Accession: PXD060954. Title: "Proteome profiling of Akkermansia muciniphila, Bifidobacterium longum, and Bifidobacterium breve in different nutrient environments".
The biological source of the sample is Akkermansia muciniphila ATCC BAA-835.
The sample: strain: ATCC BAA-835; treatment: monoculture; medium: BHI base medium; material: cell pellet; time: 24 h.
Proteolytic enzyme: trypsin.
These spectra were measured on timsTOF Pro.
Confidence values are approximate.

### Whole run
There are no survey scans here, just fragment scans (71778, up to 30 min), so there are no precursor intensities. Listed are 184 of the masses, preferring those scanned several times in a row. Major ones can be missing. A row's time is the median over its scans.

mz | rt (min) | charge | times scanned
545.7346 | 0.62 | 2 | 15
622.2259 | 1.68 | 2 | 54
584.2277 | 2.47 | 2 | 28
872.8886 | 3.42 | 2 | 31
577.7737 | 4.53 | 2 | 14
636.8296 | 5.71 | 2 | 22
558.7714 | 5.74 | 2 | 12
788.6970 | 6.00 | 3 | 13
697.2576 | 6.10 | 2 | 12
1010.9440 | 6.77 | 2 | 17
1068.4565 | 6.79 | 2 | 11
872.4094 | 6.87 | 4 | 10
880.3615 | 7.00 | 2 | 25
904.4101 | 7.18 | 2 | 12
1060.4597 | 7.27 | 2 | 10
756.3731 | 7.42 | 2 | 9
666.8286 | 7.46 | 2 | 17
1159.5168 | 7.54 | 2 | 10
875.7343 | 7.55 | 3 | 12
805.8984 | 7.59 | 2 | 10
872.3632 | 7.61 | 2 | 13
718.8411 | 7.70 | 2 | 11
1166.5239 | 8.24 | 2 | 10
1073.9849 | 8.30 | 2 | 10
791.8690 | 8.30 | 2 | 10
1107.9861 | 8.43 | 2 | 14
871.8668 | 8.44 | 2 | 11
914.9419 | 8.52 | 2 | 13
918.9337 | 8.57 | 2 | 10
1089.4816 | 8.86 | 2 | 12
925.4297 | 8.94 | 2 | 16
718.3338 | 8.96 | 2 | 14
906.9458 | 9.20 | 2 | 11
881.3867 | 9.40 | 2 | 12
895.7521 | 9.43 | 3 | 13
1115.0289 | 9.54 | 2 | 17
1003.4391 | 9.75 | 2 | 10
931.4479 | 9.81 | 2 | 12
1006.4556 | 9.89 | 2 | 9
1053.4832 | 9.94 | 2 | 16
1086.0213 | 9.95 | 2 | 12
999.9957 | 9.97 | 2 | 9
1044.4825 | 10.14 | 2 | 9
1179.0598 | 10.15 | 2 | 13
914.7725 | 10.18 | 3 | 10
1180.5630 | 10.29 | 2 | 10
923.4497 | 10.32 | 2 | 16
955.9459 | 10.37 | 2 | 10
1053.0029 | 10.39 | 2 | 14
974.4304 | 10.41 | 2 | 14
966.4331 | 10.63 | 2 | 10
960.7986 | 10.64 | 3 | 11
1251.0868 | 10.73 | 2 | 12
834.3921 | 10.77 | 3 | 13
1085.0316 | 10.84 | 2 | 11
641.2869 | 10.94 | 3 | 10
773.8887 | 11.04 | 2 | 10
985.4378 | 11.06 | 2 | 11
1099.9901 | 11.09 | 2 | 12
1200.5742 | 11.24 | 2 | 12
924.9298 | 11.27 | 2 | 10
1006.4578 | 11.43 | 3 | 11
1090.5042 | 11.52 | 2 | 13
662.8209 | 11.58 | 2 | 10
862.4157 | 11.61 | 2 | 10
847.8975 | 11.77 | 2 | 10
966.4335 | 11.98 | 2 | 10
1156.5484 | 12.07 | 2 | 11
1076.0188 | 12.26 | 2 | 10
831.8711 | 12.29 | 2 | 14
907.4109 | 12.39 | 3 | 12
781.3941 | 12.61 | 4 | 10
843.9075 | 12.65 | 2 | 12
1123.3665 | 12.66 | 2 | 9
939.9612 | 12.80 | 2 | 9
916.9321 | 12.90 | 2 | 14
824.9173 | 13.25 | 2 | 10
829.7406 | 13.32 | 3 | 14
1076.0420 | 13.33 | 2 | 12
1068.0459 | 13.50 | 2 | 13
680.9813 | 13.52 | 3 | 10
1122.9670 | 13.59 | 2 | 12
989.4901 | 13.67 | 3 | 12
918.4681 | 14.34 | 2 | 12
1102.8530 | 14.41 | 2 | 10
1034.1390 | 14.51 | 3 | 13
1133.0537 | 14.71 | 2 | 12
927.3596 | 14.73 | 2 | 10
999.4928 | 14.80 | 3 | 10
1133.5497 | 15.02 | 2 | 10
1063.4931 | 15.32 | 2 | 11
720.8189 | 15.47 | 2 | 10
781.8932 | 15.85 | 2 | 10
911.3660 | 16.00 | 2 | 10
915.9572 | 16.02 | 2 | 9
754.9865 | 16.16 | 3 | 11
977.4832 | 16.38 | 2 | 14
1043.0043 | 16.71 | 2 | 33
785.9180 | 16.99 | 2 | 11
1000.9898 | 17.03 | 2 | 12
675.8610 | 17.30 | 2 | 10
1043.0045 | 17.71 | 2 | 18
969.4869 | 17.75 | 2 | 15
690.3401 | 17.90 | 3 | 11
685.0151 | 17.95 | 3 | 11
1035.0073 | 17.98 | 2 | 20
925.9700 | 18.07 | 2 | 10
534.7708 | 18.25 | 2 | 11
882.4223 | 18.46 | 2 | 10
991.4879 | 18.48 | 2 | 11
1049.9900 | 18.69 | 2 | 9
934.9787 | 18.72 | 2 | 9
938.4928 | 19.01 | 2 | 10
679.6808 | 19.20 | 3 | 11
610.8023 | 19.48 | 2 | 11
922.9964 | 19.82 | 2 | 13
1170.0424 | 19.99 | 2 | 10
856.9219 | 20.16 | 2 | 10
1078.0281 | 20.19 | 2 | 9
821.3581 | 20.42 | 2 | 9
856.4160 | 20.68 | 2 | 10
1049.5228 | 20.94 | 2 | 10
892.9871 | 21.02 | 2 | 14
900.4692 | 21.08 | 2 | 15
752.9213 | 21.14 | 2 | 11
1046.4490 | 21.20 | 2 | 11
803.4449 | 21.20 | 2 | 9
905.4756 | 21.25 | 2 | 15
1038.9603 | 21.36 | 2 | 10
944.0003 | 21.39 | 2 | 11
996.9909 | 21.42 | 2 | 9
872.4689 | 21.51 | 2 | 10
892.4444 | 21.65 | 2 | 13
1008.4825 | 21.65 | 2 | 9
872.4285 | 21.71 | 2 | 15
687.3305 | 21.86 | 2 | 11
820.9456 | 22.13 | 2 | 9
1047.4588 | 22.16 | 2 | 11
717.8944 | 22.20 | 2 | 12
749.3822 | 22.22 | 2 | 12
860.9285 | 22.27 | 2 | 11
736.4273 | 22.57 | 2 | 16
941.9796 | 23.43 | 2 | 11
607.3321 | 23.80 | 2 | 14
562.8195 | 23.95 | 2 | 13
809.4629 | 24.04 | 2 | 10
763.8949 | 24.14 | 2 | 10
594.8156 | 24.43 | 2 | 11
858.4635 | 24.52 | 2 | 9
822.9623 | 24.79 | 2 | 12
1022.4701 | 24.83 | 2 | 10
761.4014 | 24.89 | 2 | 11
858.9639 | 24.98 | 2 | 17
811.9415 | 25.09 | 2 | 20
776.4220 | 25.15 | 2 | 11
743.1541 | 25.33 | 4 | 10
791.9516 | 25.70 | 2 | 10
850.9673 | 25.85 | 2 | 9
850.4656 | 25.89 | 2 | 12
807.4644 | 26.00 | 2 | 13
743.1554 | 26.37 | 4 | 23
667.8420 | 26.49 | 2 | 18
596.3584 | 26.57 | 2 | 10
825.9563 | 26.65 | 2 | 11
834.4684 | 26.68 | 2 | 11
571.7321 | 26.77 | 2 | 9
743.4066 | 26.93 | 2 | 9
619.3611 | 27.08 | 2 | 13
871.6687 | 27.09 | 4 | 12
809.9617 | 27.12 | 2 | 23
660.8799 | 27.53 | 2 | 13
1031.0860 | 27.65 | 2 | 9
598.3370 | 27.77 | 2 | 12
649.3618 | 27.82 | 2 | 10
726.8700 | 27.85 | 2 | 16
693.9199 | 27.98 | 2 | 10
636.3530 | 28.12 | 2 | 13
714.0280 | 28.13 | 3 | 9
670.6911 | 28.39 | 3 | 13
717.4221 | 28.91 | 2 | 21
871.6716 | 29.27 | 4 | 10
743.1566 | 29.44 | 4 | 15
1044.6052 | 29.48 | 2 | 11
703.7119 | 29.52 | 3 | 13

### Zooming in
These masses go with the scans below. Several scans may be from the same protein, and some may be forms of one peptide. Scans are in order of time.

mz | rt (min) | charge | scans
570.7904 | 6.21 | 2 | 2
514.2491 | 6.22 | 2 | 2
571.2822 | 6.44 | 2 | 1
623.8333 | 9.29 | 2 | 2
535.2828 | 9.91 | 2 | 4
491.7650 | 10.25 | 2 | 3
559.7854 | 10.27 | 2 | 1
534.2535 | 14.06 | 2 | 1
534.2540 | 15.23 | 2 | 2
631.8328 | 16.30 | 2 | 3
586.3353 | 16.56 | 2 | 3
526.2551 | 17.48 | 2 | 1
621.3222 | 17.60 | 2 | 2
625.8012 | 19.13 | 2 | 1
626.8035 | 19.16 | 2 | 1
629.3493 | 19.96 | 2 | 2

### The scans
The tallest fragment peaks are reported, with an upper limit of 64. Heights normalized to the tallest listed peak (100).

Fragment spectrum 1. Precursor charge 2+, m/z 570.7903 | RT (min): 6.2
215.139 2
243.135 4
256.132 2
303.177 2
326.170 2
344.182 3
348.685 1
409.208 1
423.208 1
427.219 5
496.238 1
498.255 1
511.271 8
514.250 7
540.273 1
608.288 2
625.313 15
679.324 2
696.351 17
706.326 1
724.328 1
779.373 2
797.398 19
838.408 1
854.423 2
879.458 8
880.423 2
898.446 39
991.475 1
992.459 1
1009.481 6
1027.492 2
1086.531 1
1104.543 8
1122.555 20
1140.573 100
First choice: LETTANAHQR
Conf.: confident, 99%
Protein: ATP-dependent 6-phosphofructokinase (pfkA, B2UL30)
Fragment assignments: 215.139 is a2 | 243.135 is b2 | 303.177 is y2 | 326.170 is b3-18 | 344.182 is b3 | 348.685 is y6^2 | 423.208 is y3-17 | 427.219 is b4-18 | 498.255 is b5-18 | 511.271 is y4 | 514.250 is y9^2 | 608.288 is y5-17 | 625.313 is y5 | 679.324 is y6-17 | 696.351 is y6 | 797.398 is y7 | 838.408 is b8 | 880.423 is y8-18 | 898.446 is y8 | 1009.481 is y9-18 | 1027.492 is y9 | 1140.573 is prec

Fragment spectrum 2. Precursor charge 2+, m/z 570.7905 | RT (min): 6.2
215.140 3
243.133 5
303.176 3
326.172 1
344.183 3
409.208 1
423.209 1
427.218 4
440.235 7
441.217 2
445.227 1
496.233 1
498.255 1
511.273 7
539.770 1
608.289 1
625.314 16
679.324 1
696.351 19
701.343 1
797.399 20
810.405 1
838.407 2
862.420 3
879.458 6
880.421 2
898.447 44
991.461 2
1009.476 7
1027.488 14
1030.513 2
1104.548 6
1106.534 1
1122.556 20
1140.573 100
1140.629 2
The same precursor as scan 1 and at about the same time. Recurring here: scan 1's b8, y2, y4, y5, y6, y7, y8 and y9.
First choice: LETTANAHQR
Conf.: confident, 99%
Protein: ATP-dependent 6-phosphofructokinase (pfkA, B2UL30)
Fragment assignments: 215.140 is a2 | 243.133 is b2 | 303.176 is y2 | 326.172 is b3-18 | 344.183 is b3 | 423.209 is y3-17 | 427.218 is b4-18 | 440.235 is y3 | 441.217 is y8-17^2 | 445.227 is b4 | 498.255 is b5-18 | 511.273 is y4 | 608.289 is y5-17 | 625.314 is y5 | 679.324 is y6-17 | 696.351 is y6 | 701.343 is b7 | 797.399 is y7 | 810.405 is a8 | 838.407 is b8 | 898.447 is y8 | 1009.476 is y9-18 | 1027.488 is y9 | 1140.573 is prec

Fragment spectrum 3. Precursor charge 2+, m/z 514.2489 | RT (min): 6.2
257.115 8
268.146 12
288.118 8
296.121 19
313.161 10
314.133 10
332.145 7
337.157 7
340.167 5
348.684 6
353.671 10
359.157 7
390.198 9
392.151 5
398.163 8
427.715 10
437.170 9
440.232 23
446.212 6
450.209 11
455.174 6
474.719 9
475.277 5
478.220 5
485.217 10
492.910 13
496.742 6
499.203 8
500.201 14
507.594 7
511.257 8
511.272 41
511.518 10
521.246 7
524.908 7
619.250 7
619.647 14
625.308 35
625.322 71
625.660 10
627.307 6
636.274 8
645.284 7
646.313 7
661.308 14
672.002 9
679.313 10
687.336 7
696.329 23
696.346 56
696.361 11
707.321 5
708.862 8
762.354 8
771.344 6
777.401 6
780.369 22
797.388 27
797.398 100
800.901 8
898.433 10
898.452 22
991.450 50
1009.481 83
Compared with scan 1, this peptide measures about 113.08 Da lighter. Shared peaks include that scan's y4, y5, y6, y6^2, y7 and y8.
First choice: ETTANAHQR
Conf.: confident, 99%
Protein: ATP-dependent 6-phosphofructokinase (pfkA, B2UL30)
Fragment assignments: 313.161 is y5^2 | 314.133 is b3-18 | 332.145 is b3 | 340.167 is y6-17^2 | 348.684 is y6^2 | 390.198 is y7-18^2 | 440.232 is y3 | 500.201 is b5-17 | 511.272 is y4 | 625.322 is y5 | 696.361 is y6 | 707.321 is b7-18 | 780.369 is y7-17 | 797.398 is y7 | 898.452 is y8

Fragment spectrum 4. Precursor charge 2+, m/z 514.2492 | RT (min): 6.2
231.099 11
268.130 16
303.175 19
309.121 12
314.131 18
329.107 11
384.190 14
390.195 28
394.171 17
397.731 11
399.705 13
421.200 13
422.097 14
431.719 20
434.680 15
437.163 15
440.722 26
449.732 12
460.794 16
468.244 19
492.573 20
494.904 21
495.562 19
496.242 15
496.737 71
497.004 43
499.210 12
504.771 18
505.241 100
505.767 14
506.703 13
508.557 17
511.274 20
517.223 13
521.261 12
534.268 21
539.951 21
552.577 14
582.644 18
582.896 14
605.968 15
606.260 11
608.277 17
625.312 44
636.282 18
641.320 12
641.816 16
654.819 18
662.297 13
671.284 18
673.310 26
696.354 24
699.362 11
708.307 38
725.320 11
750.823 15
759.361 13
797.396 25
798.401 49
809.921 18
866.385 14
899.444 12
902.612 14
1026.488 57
The same precursor as scan 3 and at about the same time. Recurring here: that scan's y4, y5, y6 and y7.
First choice: ETTANAHQR
Conf.: confident, 99%
Protein: ATP-dependent 6-phosphofructokinase (pfkA, B2UL30)
Fragment assignments: 231.099 is b2 | 303.175 is y2 | 314.131 is b3-18 | 390.195 is y7-18^2 | 440.722 is y8-18^2 | 449.732 is y8^2 | 499.210 is b5-18 | 505.241 is prec-18^2 | 511.274 is y4 | 517.223 is b5 | 625.312 is y5 | 696.354 is y6 | 708.307 is b7-17 | 725.320 is b7 | 797.396 is y7

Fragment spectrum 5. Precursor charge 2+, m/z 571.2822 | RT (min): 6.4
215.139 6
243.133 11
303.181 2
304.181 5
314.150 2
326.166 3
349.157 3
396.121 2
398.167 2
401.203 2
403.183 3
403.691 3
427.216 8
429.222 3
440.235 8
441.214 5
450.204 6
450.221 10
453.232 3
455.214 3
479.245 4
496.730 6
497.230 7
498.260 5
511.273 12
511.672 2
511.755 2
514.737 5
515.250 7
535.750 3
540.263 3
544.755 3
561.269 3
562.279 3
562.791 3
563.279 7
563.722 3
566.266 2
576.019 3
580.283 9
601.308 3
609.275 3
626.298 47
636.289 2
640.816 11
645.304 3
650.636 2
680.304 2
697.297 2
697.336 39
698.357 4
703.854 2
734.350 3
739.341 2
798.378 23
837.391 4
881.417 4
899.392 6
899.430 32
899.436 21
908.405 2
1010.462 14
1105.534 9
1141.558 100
Compared with scan 2, this peptide measures about 0.98 Da heavier. Shared peaks include scan 2's b2, y2, y3 and y4. Shifted by that mass: that scan's y5 to 626.298, y6 to 697.336, y7 to 798.378, y8 to 899.436.
First choice: LETTAN[+0.9840]AHQR
Conf.: confident, 99%
Protein: ATP-dependent 6-phosphofructokinase (pfkA, B2UL30)
Fragment assignments: 215.139 is a2 | 243.133 is b2 | 303.181 is y2 | 326.166 is b3-18 | 403.183 is int. ETTA | 427.216 is b4-18 | 440.235 is y3 | 441.214 is y8-18^2 | 450.221 is y8^2 | 498.260 is b5-18 | 511.273 is y4 | 514.737 is y9^2 | 562.279 is prec-18^2 | 609.275 is y5-17 | 626.298 is y5 | 680.304 is y6-17 | 697.336 is y6 | 798.378 is y7 | 881.417 is y8-18 | 899.436 is y8 | 1010.462 is y9-18 | 1141.558 is prec

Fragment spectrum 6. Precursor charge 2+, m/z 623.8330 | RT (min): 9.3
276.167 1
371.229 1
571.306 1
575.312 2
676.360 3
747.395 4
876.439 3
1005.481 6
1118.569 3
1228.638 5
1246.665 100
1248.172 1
First choice: KLEEATGIETR
Conf.: confident, 99%
Protein: ATP-dependent 6-phosphofructokinase (pfkA, B2UL30)
Fragment assignments: 276.167 is y2 | 371.229 is b3 | 571.306 is b5 | 575.312 is y5 | 676.360 is y6 | 747.395 is y7 | 876.439 is y8 | 1005.481 is y9 | 1118.569 is y10 | 1246.665 is prec

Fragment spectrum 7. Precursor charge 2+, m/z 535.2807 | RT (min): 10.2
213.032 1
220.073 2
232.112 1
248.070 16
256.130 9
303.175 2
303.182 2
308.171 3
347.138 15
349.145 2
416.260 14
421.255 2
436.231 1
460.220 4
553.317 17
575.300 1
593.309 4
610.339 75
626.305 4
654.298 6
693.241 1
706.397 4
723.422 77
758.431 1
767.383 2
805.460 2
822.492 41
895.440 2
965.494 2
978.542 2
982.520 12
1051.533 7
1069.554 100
First choice: SC[+57.0215]VLGHIQR
Conf.: confident, 99%
Protein: ATP-dependent 6-phosphofructokinase (pfkA, B2UL30)
Fragment assignments: 220.073 is a2 | 248.070 is b2 | 303.175 is y2 | 308.171 is int. LGH | 347.138 is b3 | 416.260 is y3 | 421.255 is int. LGHI | 436.231 is int. GHIQ | 460.220 is b4 | 553.317 is y4 | 593.309 is y5-17 | 610.339 is y5 | 626.305 is a6 | 654.298 is b6 | 706.397 is y6-17 | 723.422 is y6 | 767.383 is b7 | 805.460 is y7-17 | 822.492 is y7 | 895.440 is b8 | 965.494 is y8-17 | 982.520 is y8 | 1069.554 is prec

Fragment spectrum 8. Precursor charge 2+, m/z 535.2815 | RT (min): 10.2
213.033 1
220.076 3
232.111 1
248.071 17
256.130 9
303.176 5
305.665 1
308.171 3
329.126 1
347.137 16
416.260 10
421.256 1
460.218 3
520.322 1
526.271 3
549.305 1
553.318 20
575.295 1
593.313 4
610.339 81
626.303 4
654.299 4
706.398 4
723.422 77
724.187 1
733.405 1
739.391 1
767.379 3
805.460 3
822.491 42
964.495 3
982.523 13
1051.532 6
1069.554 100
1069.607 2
The same precursor as scan 7 and at about the same time. Shared peaks include that scan's b7, y2, y3, y4, y5, y6, y7 and y8.
First choice: SC[+57.0215]VLGHIQR
Conf.: confident, 99%
Protein: ATP-dependent 6-phosphofructokinase (pfkA, B2UL30)
Fragment assignments: 220.076 is a2 | 248.071 is b2 | 303.176 is y2 | 308.171 is int. LGH | 329.126 is b3-18 | 347.137 is b3 | 416.260 is y3 | 421.256 is int. LGHI | 460.218 is b4 | 526.271 is prec-18^2 | 553.318 is y4 | 593.313 is y5-17 | 610.339 is y5 | 626.303 is a6 | 654.299 is b6 | 706.398 is y6-17 | 723.422 is y6 | 739.391 is a7 | 767.379 is b7 | 805.460 is y7-17 | 822.491 is y7 | 982.523 is y8 | 1069.554 is prec

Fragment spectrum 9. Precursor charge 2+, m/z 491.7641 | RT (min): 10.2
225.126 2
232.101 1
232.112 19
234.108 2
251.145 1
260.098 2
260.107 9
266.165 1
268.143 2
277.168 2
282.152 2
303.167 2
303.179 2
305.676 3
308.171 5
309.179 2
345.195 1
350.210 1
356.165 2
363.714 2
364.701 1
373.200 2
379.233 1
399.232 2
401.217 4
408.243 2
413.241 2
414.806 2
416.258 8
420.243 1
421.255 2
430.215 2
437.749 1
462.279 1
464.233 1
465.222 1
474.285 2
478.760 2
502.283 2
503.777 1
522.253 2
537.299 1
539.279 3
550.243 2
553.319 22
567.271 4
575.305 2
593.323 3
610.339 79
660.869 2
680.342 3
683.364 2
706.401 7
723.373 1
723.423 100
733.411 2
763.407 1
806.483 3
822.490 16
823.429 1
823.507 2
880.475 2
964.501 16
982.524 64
Against scan 7, this peptide measures about 87.03 Da lighter. Shared peaks include that scan's y2, y3, y4, y5, y6 and y7. Shifted by that mass: scan 7's b3 to 260.107 (b2 here), b6 to 567.271 (b5 here), b7 to 680.342 (b6 here).
First choice: C[+57.0215]VLGHIQR
Conf.: confident, 99%
Protein: ATP-dependent 6-phosphofructokinase (pfkA, B2UL30)
Fragment assignments: 232.112 is a2 | 260.107 is b2 | 277.168 is y4^2 | 303.179 is y2 | 305.676 is y5^2 | 308.171 is int. LGH | 345.195 is a3 | 399.232 is y3-17 | 416.258 is y3 | 421.255 is int. LGHI | 430.215 is b4 | 539.279 is a5 | 553.319 is y4 | 567.271 is b5 | 593.323 is y5-17 | 610.339 is y5 | 680.342 is b6 | 706.401 is y6-17 | 723.423 is y6 | 822.490 is y7 | 982.524 is prec

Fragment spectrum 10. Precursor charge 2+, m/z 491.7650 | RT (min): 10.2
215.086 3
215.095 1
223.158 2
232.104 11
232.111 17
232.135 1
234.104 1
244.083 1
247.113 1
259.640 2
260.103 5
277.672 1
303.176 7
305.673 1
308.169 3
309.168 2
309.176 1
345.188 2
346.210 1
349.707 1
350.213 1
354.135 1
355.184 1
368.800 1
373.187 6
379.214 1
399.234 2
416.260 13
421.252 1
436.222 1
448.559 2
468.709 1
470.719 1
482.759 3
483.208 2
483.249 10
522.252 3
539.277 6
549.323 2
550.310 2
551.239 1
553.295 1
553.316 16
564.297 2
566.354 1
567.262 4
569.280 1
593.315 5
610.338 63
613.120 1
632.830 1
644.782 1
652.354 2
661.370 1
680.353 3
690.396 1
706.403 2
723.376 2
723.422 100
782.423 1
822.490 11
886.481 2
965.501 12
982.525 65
The same precursor as scan 9 and at about the same time. The peaks in common include that scan's b6, y2, y3, y4, y5, y5^2, y6 and y7.
First choice: C[+57.0215]VLGHIQR
Conf.: confident, 99%
Protein: ATP-dependent 6-phosphofructokinase (pfkA, B2UL30)
Fragment assignments: 232.111 is a2 | 260.103 is b2 | 303.176 is y2 | 305.673 is y5^2 | 308.169 is int. LGH | 345.188 is a3 | 355.184 is b3-18 | 373.187 is b3 | 399.234 is y3-17 | 416.260 is y3 | 421.252 is int. LGHI | 482.759 is prec-18^2 | 483.249 is prec-17^2 | 553.316 is y4 | 567.262 is b5 | 593.315 is y5-17 | 610.338 is y5 | 652.354 is a6 | 680.353 is b6 | 706.403 is y6-17 | 723.422 is y6 | 822.490 is y7 | 982.525 is prec

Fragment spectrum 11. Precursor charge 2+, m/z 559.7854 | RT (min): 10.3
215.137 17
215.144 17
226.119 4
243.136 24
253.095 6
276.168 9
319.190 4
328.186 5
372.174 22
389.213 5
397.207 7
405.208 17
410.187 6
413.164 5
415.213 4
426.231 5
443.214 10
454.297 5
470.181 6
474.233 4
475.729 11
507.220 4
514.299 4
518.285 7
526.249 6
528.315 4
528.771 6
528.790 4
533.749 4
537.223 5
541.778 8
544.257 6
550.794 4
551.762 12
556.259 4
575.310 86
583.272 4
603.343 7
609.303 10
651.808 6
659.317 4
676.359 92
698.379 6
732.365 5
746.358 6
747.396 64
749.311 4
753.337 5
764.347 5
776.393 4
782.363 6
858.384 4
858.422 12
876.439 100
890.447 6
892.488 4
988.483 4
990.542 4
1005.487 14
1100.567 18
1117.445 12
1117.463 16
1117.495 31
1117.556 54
Relative to scan 6, this peptide measures about 128.10 Da lighter. Recurring here: scan 6's y2, y5, y6, y7, y8 and y9. Shifted by that mass: scan 6's b3 to 243.136 (b2 here), b5 to 443.214 (b4 here).
First choice: LEEATGIETR
Conf.: confident, 99%
Protein: ATP-dependent 6-phosphofructokinase (pfkA, B2UL30)
Fragment assignments: 215.137 is a2 | 243.136 is b2 | 276.168 is y2 | 372.174 is b3 | 405.208 is y3 | 443.214 is b4 | 518.285 is y4 | 526.249 is b5-18 | 544.257 is b5 | 550.794 is prec-18^2 | 575.310 is y5 | 583.272 is b6-18 | 676.359 is y6 | 747.396 is y7 | 858.422 is y8-18 | 876.439 is y8 | 1005.487 is y9

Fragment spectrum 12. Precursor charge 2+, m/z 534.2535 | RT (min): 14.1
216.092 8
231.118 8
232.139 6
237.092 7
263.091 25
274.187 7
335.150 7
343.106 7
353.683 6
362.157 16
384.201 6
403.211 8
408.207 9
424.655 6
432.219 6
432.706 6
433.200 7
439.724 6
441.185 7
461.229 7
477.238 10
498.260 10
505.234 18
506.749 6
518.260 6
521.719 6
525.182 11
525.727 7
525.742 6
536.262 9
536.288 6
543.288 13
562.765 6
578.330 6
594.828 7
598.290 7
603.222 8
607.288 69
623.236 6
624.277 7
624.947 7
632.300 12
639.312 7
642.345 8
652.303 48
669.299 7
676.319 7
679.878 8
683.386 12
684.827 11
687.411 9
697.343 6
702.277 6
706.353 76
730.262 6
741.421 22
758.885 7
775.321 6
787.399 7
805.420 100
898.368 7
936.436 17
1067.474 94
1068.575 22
First choice: MMVVEVM[+15.9949]GR
Conf.: probable, 95%
Protein: ATP-dependent 6-phosphofructokinase (pfkA, B2UL30)
Fragment assignments: 232.139 is y2 | 263.091 is b2 | 353.683 is y6^2 | 362.157 is b3 | 403.211 is y7^2 | 461.229 is b4 | 525.742 is prec-17^2 | 543.288 is y5-64 | 607.288 is y5 | 706.353 is y6 | 741.421 is y7-64 | 787.399 is y7-18 | 805.420 is y7

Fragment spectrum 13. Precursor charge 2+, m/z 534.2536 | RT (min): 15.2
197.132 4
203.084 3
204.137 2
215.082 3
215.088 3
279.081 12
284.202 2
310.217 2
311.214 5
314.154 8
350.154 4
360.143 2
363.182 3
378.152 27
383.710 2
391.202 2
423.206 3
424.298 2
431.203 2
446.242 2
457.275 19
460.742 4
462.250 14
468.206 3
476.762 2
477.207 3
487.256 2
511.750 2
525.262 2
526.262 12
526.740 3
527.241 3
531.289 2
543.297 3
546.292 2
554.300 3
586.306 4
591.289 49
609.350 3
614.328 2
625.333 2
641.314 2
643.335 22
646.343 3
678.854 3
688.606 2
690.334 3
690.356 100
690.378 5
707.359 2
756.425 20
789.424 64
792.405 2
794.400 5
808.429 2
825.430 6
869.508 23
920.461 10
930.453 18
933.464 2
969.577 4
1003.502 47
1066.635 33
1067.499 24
First choice: M[+15.9949]MVVEVMGR
Conf.: confident, 98%
Protein: ATP-dependent 6-phosphofructokinase (pfkA, B2UL30)
Fragment assignments: 215.082 is b2-64 | 279.081 is b2 | 314.154 is b3-64 | 350.154 is a3 | 360.143 is b3-18 | 363.182 is y3 | 378.152 is b3 | 460.742 is y8^2 | 462.250 is y4 | 591.289 is y5 | 690.356 is y6 | 789.424 is y7 | 920.461 is y8 | 1067.499 is prec

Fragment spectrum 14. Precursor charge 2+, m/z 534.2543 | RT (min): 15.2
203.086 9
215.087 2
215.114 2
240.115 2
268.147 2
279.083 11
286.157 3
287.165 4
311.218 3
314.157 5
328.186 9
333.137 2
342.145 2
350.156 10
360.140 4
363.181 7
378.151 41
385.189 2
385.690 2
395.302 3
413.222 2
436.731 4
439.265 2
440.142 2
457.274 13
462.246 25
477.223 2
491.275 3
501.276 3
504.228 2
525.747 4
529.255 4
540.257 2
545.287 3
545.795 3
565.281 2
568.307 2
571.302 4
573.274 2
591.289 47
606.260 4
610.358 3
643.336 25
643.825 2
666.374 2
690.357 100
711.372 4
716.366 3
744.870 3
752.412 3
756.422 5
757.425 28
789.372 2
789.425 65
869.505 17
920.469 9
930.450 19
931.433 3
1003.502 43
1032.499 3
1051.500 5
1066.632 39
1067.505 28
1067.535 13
Same precursor as scan 13 and at about the same time. The peaks in common include that scan's b2, b3, y3, y4, y5, y6, y7 and y8.
First choice: M[+15.9949]MVVEVMGR
Conf.: confident, 98%
Protein: ATP-dependent 6-phosphofructokinase (pfkA, B2UL30)
Fragment assignments: 215.114 is y2-17 | 279.083 is b2 | 328.186 is int. VVE | 350.156 is a3 | 360.140 is b3-18 | 363.181 is y3 | 378.151 is b3 | 413.222 is b4-64 | 462.246 is y4 | 477.223 is b4 | 525.747 is prec-17^2 | 573.274 is y5-18 | 591.289 is y5 | 606.260 is b5 | 690.357 is y6 | 789.425 is y7 | 920.469 is y8 | 1067.505 is prec

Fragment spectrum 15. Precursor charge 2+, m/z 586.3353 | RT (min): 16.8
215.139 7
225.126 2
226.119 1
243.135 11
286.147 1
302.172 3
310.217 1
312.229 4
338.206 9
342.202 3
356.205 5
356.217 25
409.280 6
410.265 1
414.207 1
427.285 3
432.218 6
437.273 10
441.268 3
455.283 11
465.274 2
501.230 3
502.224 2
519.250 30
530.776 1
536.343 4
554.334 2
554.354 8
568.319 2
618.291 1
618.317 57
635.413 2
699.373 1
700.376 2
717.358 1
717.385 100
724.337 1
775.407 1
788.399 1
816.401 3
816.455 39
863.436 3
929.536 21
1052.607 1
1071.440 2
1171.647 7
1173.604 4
First choice: EILVVVSEGAR
Conf.: confident, 99%
Protein: ATP-dependent 6-phosphofructokinase (pfkA, B2UL30)
Fragment assignments: 215.139 is a2 | 225.126 is b2-18 | 243.135 is b2 | 286.147 is y3-17 | 312.229 is int. LVV | 338.206 is b3-18 | 356.217 is b3 | 414.207 is y4-18 | 432.218 is y4 | 437.273 is b4-18 | 455.283 is b4 | 465.274 is y9^2 | 502.224 is y5-17 | 519.250 is y5 | 536.343 is b5-18 | 554.354 is b5 | 618.317 is y6 | 635.413 is b6-18 | 699.373 is y7-18 | 717.385 is y7 | 816.455 is y8 | 929.536 is y9

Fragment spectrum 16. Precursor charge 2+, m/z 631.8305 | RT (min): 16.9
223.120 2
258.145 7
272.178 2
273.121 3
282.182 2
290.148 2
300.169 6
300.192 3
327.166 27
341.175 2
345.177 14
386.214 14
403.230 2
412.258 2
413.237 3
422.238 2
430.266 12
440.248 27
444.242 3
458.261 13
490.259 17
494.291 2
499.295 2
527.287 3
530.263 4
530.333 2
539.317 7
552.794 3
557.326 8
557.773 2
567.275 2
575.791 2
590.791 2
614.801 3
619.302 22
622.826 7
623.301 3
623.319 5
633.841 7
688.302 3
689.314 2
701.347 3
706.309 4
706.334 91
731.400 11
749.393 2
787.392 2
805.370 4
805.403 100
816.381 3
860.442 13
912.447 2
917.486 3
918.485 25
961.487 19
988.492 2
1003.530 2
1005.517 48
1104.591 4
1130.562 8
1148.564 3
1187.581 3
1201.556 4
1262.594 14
First choice: SAVSIVSESLDR
Conf.: confident, 99%
Protein: ATP-dependent 6-phosphofructokinase (pfkA, B2UL30)
Fragment assignments: 258.145 is b3 | 273.121 is y2-17 | 282.182 is int. VSI-18 | 290.148 is y2 | 300.192 is int. VSI | 327.166 is b4-18 | 345.177 is b4 | 403.230 is y3 | 430.266 is a5 | 440.248 is b5-18 | 458.261 is b5 | 490.259 is y4 | 539.317 is b6-18 | 552.794 is y10^2 | 557.326 is b6 | 619.302 is y5 | 622.826 is prec-18^2 | 623.319 is prec-17^2 | 689.314 is y6-17 | 706.334 is y6 | 787.392 is y7-18 | 805.403 is y7 | 860.442 is b9 | 918.485 is y8 | 988.492 is y9-17 | 1005.517 is y9 | 1104.591 is y10

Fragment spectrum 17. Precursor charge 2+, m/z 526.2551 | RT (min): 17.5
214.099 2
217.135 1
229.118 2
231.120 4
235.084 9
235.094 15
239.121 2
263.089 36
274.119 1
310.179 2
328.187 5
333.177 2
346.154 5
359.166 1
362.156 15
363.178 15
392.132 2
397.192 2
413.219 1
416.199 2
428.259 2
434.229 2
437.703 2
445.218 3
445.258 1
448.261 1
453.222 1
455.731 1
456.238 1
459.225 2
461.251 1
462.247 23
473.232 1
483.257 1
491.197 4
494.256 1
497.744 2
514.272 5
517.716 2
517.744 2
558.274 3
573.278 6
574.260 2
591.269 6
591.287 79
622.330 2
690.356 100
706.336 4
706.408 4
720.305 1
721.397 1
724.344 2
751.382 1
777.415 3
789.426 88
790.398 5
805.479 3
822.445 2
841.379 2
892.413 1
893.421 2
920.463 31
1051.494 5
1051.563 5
Relative to scan 12, this peptide measures about 16.00 Da lighter. Shared peaks include that scan's b2 and b3. Shifted by that mass: scan 12's y5 to 591.287, y6 to 690.356, y7 to 789.426.
First choice: MMVVEVMGR
Conf.: confident, 99%
Protein: ATP-dependent 6-phosphofructokinase (pfkA, B2UL30)
Fragment assignments: 229.118 is int. VE | 235.094 is a2 | 263.089 is b2 | 328.187 is int. VVE | 346.154 is y3-17 | 362.156 is b3 | 363.178 is y3 | 445.218 is y4-17 | 459.225 is int. MVVE | 462.247 is y4 | 517.744 is prec-17^2 | 573.278 is y5-18 | 574.260 is y5-17 | 591.287 is y5 | 690.356 is y6 | 789.426 is y7 | 920.463 is y8

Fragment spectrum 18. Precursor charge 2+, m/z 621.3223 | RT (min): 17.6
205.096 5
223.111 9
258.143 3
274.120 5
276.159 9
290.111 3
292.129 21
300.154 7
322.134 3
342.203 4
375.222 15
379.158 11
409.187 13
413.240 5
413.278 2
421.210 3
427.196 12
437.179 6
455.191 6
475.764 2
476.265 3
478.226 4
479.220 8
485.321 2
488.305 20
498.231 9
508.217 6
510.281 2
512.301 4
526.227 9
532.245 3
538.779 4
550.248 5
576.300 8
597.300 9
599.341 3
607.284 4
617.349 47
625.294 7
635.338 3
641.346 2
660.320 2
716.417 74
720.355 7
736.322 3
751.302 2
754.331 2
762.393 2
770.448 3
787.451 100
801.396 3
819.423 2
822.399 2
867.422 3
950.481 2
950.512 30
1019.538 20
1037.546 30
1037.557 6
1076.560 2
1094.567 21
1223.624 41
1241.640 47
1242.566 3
First choice: FGSYAVELVEK
Conf.: confident, 99%
Protein: ATP-dependent 6-phosphofructokinase (pfkA, B2UL30)
Fragment assignments: 205.096 is b2 | 258.143 is y2-18 | 274.120 is b3-18 | 276.159 is y2 | 292.129 is b3 | 300.154 is int. AVE | 342.203 is int. VEL | 375.222 is y3 | 379.158 is int. GSYA | 413.240 is int. AVEL | 427.196 is a4 | 437.179 is b4-18 | 455.191 is b4 | 475.764 is y8^2 | 476.265 is y8^2 13C | 488.305 is y4 | 498.231 is a5 | 508.217 is b5-18 | 526.227 is b5 | 538.779 is y10-18^2 | 597.300 is a6 | 599.341 is y5-18 | 607.284 is b6-18 | 617.349 is y5 | 625.294 is b6 | 716.417 is y6 | 736.322 is b7-18 | 754.331 is b7 | 787.451 is y7 | 867.422 is b8 | 950.512 is y8 | 1019.538 is y9-18 | 1037.557 is y9 | 1076.560 is y10-18 | 1094.567 is y10 | 1241.640 is prec

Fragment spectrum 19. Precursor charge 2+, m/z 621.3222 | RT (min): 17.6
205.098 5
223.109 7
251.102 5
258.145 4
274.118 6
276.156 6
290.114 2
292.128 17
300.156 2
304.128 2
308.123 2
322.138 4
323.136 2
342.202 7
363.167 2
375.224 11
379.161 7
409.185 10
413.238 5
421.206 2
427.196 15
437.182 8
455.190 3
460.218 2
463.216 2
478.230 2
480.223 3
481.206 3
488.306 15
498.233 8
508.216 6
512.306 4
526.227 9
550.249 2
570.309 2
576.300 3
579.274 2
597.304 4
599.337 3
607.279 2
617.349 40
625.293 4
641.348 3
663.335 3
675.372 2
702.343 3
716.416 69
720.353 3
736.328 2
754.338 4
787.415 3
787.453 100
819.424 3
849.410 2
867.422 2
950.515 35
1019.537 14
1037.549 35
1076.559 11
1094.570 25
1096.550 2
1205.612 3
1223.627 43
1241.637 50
The same precursor as scan 18 and at about the same time. The peaks in common include scan 18's y3, y4, y5, y6, y7, y8, y9 and y10.
First choice: FGSYAVELVEK
Conf.: confident, 99%
Protein: ATP-dependent 6-phosphofructokinase (pfkA, B2UL30)
Fragment assignments: 205.098 is b2 | 223.109 is int. SY-28 | 251.102 is int. SY | 258.145 is y2-18 | 274.118 is b3-18 | 276.156 is y2 | 290.114 is int. GSY-18 | 292.128 is b3 | 300.156 is int. AVE | 304.128 is int. SYA-18 | 308.123 is int. GSY | 322.138 is int. SYA | 342.202 is int. VEL | 375.224 is y3 | 379.161 is int. GSYA | 413.238 is int. AVEL | 421.206 is int. SYAV | 427.196 is a4 | 437.182 is b4-18 | 455.190 is b4 | 463.216 is int. YAVE | 488.306 is y4 | 498.233 is a5 | 508.216 is b5-18 | 526.227 is b5 | 597.304 is a6 | 599.337 is y5-18 | 617.349 is y5 | 625.293 is b6 | 716.416 is y6 | 736.328 is b7-18 | 754.338 is b7 | 787.453 is y7 | 849.410 is b8-18 | 867.422 is b8 | 950.515 is y8 | 1019.537 is y9-18 | 1037.549 is y9 | 1076.559 is y10-18 | 1094.570 is y10 | 1241.637 is prec

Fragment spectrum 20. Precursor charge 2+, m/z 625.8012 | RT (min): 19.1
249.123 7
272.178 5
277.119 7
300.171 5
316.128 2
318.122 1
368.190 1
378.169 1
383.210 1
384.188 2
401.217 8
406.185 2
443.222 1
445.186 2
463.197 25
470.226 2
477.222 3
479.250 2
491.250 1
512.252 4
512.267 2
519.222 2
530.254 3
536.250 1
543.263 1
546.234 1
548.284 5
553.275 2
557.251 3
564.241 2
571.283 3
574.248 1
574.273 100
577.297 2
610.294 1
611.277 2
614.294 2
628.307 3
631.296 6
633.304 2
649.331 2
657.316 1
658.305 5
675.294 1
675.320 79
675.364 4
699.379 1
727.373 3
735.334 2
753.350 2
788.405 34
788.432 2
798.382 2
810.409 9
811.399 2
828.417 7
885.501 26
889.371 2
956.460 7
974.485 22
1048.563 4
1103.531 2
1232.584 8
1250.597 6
First choice: FEWLTPAAC[+57.0215]R
Conf.: confident, 99%
Protein: ATP-dependent 6-phosphofructokinase (pfkA, B2UL30)
Fragment assignments: 249.123 is a2 | 277.119 is b2 | 300.171 is int. WL | 316.128 is int. EW | 318.122 is y2-17 | 401.217 is int. WLT | 406.185 is y3 | 445.186 is b3-18 | 463.197 is b3 | 477.222 is y4 | 543.263 is y9-18^2 | 557.251 is y5-17 | 574.273 is y5 | 657.316 is y6-18 | 675.320 is y6 | 788.405 is y7 | 974.485 is y8 | 1103.531 is y9 | 1250.597 is prec
Probably co-isolated: SQGGIQGVTYPIVSDINK (3+, m/z 626.00): 443.222 is b5 | 571.283 is b6 | 628.307 is b7 | 675.364 is y6 | 727.373 is b8 | 828.417 is b9 | 885.501 is y8 | 1048.563 is y9

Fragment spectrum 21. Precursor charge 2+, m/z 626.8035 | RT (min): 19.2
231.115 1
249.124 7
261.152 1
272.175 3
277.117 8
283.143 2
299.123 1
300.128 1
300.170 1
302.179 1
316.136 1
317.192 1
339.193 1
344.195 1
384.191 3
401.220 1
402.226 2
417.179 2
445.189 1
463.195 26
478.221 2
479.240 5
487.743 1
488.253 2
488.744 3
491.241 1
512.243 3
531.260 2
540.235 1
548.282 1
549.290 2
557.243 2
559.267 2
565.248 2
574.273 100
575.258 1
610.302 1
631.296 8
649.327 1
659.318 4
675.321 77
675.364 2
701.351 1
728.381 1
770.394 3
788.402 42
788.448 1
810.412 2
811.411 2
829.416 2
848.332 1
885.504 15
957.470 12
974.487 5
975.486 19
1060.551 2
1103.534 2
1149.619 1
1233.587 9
First choice: FEWLTPAAC[+57.0215]R with an M+2 precursor
Conf.: confident, 99%
Protein: ATP-dependent 6-phosphofructokinase (pfkA, B2UL30)
Fragment assignments: 249.124 is a2 | 272.175 is int. WL-28 | 277.117 is b2 | 300.170 is int. WL | 445.189 is b3-18 | 463.195 is b3 | 487.743 is y8^2 | 557.243 is y5-17 | 574.273 is y5 | 659.318 is b5-18 | 675.321 is y6 | 770.394 is y7-18 | 788.402 is y7 | 957.470 is y8-17 | 974.487 is y8 | 975.486 is y8 13C | 1103.534 is y9

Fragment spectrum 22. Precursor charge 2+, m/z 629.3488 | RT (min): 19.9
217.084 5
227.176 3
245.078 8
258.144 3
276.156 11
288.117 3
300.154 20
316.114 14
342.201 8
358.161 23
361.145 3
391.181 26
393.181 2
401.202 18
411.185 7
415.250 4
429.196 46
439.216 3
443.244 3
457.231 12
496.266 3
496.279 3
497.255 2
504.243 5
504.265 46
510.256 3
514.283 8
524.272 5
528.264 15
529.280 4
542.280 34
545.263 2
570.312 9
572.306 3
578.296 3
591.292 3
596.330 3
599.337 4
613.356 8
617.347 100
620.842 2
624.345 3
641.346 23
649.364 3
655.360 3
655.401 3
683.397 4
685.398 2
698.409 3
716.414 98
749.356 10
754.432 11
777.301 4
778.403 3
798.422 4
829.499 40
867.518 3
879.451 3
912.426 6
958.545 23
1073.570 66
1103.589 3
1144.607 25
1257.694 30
First choice: LADELVLLDEK
Conf.: confident, 99%
Protein: ATP-dependent 6-phosphofructokinase (pfkA, B2UL30)
Fragment assignments: 227.176 is int. LL | 245.078 is int. DE | 258.144 is y2-18 | 276.156 is y2 | 300.154 is b3 | 316.114 is int. ADE | 342.201 is int. ELV | 358.161 is int. DEL | 391.181 is y3 | 401.202 is a4 | 411.185 is b4-18 | 415.250 is y7^2 | 429.196 is b4 | 457.231 is int. DELV | 504.265 is y4 | 514.283 is a5 | 524.272 is b5-18 | 542.280 is b5 | 599.337 is y5-18 | 613.356 is a6 | 617.347 is y5 | 620.842 is prec-17^2 | 641.346 is b6 | 698.409 is y6-18 | 716.414 is y6 | 754.432 is b7 | 829.499 is y7 | 867.518 is b8 | 958.545 is y8 | 1073.570 is y9 | 1144.607 is y10 | 1257.694 is prec

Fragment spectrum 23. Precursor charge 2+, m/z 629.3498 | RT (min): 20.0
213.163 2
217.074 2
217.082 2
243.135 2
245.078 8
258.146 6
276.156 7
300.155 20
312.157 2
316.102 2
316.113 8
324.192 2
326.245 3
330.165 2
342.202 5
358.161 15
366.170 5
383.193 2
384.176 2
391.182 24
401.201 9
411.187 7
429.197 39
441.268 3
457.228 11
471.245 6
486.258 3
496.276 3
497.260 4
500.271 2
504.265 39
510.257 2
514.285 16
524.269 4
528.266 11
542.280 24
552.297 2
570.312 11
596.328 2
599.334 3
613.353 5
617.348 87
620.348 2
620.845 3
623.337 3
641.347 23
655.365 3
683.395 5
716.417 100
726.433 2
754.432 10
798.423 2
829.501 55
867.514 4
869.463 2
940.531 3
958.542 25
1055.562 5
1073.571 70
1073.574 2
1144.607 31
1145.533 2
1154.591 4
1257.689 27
The same precursor as scan 22 and at about the same time. Shared peaks include scan 22's y3, y4, y5, y6, y7, y8, y9 and y10.
First choice: LADELVLLDEK
Conf.: confident, 99%
Protein: ATP-dependent 6-phosphofructokinase (pfkA, B2UL30)
Fragment assignments: 217.082 is int. DE-28 | 243.135 is int. EL | 245.078 is int. DE | 258.146 is y2-18 | 276.156 is y2 | 300.155 is b3 | 316.113 is int. ADE | 324.192 is int. ELV-18 | 326.245 is int. LVL | 342.202 is int. ELV | 358.161 is int. DEL | 391.182 is y3 | 401.201 is a4 | 411.187 is b4-18 | 429.197 is b4 | 441.268 is int. VLLD | 457.228 is int. DELV | 471.245 is int. LLDE | 486.258 is y4-18 | 504.265 is y4 | 514.285 is a5 | 524.269 is b5-18 | 542.280 is b5 | 599.334 is y5-18 | 613.353 is a6 | 617.348 is y5 | 620.348 is prec-18^2 | 623.337 is b6-18 | 641.347 is b6 | 716.417 is y6 | 726.433 is a7 | 754.432 is b7 | 829.501 is y7 | 867.514 is b8 | 940.531 is y8-18 | 958.542 is y8 | 1055.562 is y9-18 | 1073.571 is y9 | 1144.607 is y10 | 1257.689 is prec

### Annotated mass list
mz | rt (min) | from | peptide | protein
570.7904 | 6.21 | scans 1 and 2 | LETTANAHQR | pfkA
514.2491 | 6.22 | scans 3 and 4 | ETTANAHQR | pfkA
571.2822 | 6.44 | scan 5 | LETTAN[+0.9840]AHQR | pfkA
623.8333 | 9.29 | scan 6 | KLEEATGIETR | pfkA
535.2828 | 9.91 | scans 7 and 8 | SC[+57.0215]VLGHIQR | pfkA
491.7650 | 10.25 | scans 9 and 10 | C[+57.0215]VLGHIQR | pfkA
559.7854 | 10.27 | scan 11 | LEEATGIETR | pfkA
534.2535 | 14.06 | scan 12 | MMVVEVM[+15.9949]GR | pfkA
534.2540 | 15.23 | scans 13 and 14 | M[+15.9949]MVVEVMGR | pfkA
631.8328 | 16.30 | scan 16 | SAVSIVSESLDR | pfkA
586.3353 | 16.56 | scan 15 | EILVVVSEGAR | pfkA
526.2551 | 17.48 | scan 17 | MMVVEVMGR | pfkA
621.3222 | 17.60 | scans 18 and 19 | FGSYAVELVEK | pfkA
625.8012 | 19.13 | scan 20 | FEWLTPAAC[+57.0215]R | pfkA
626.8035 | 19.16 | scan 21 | FEWLTPAAC[+57.0215]R with an M+2 precursor | pfkA
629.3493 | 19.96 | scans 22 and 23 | LADELVLLDEK | pfkA

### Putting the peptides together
- Scans 1, 2, 3, 4, 5, 6, 7, 8, 9, 10, 11, 12, 13, 14, 15, 16, 17, 18, 19, 20, 21, 22 and 23: 12 peptides of ATP-dependent 6-phosphofructokinase (pfkA, B2UL30). These scans cover residues 52-61, 155-185, 229-250, 267-286 and 301-311 of its 359 residues.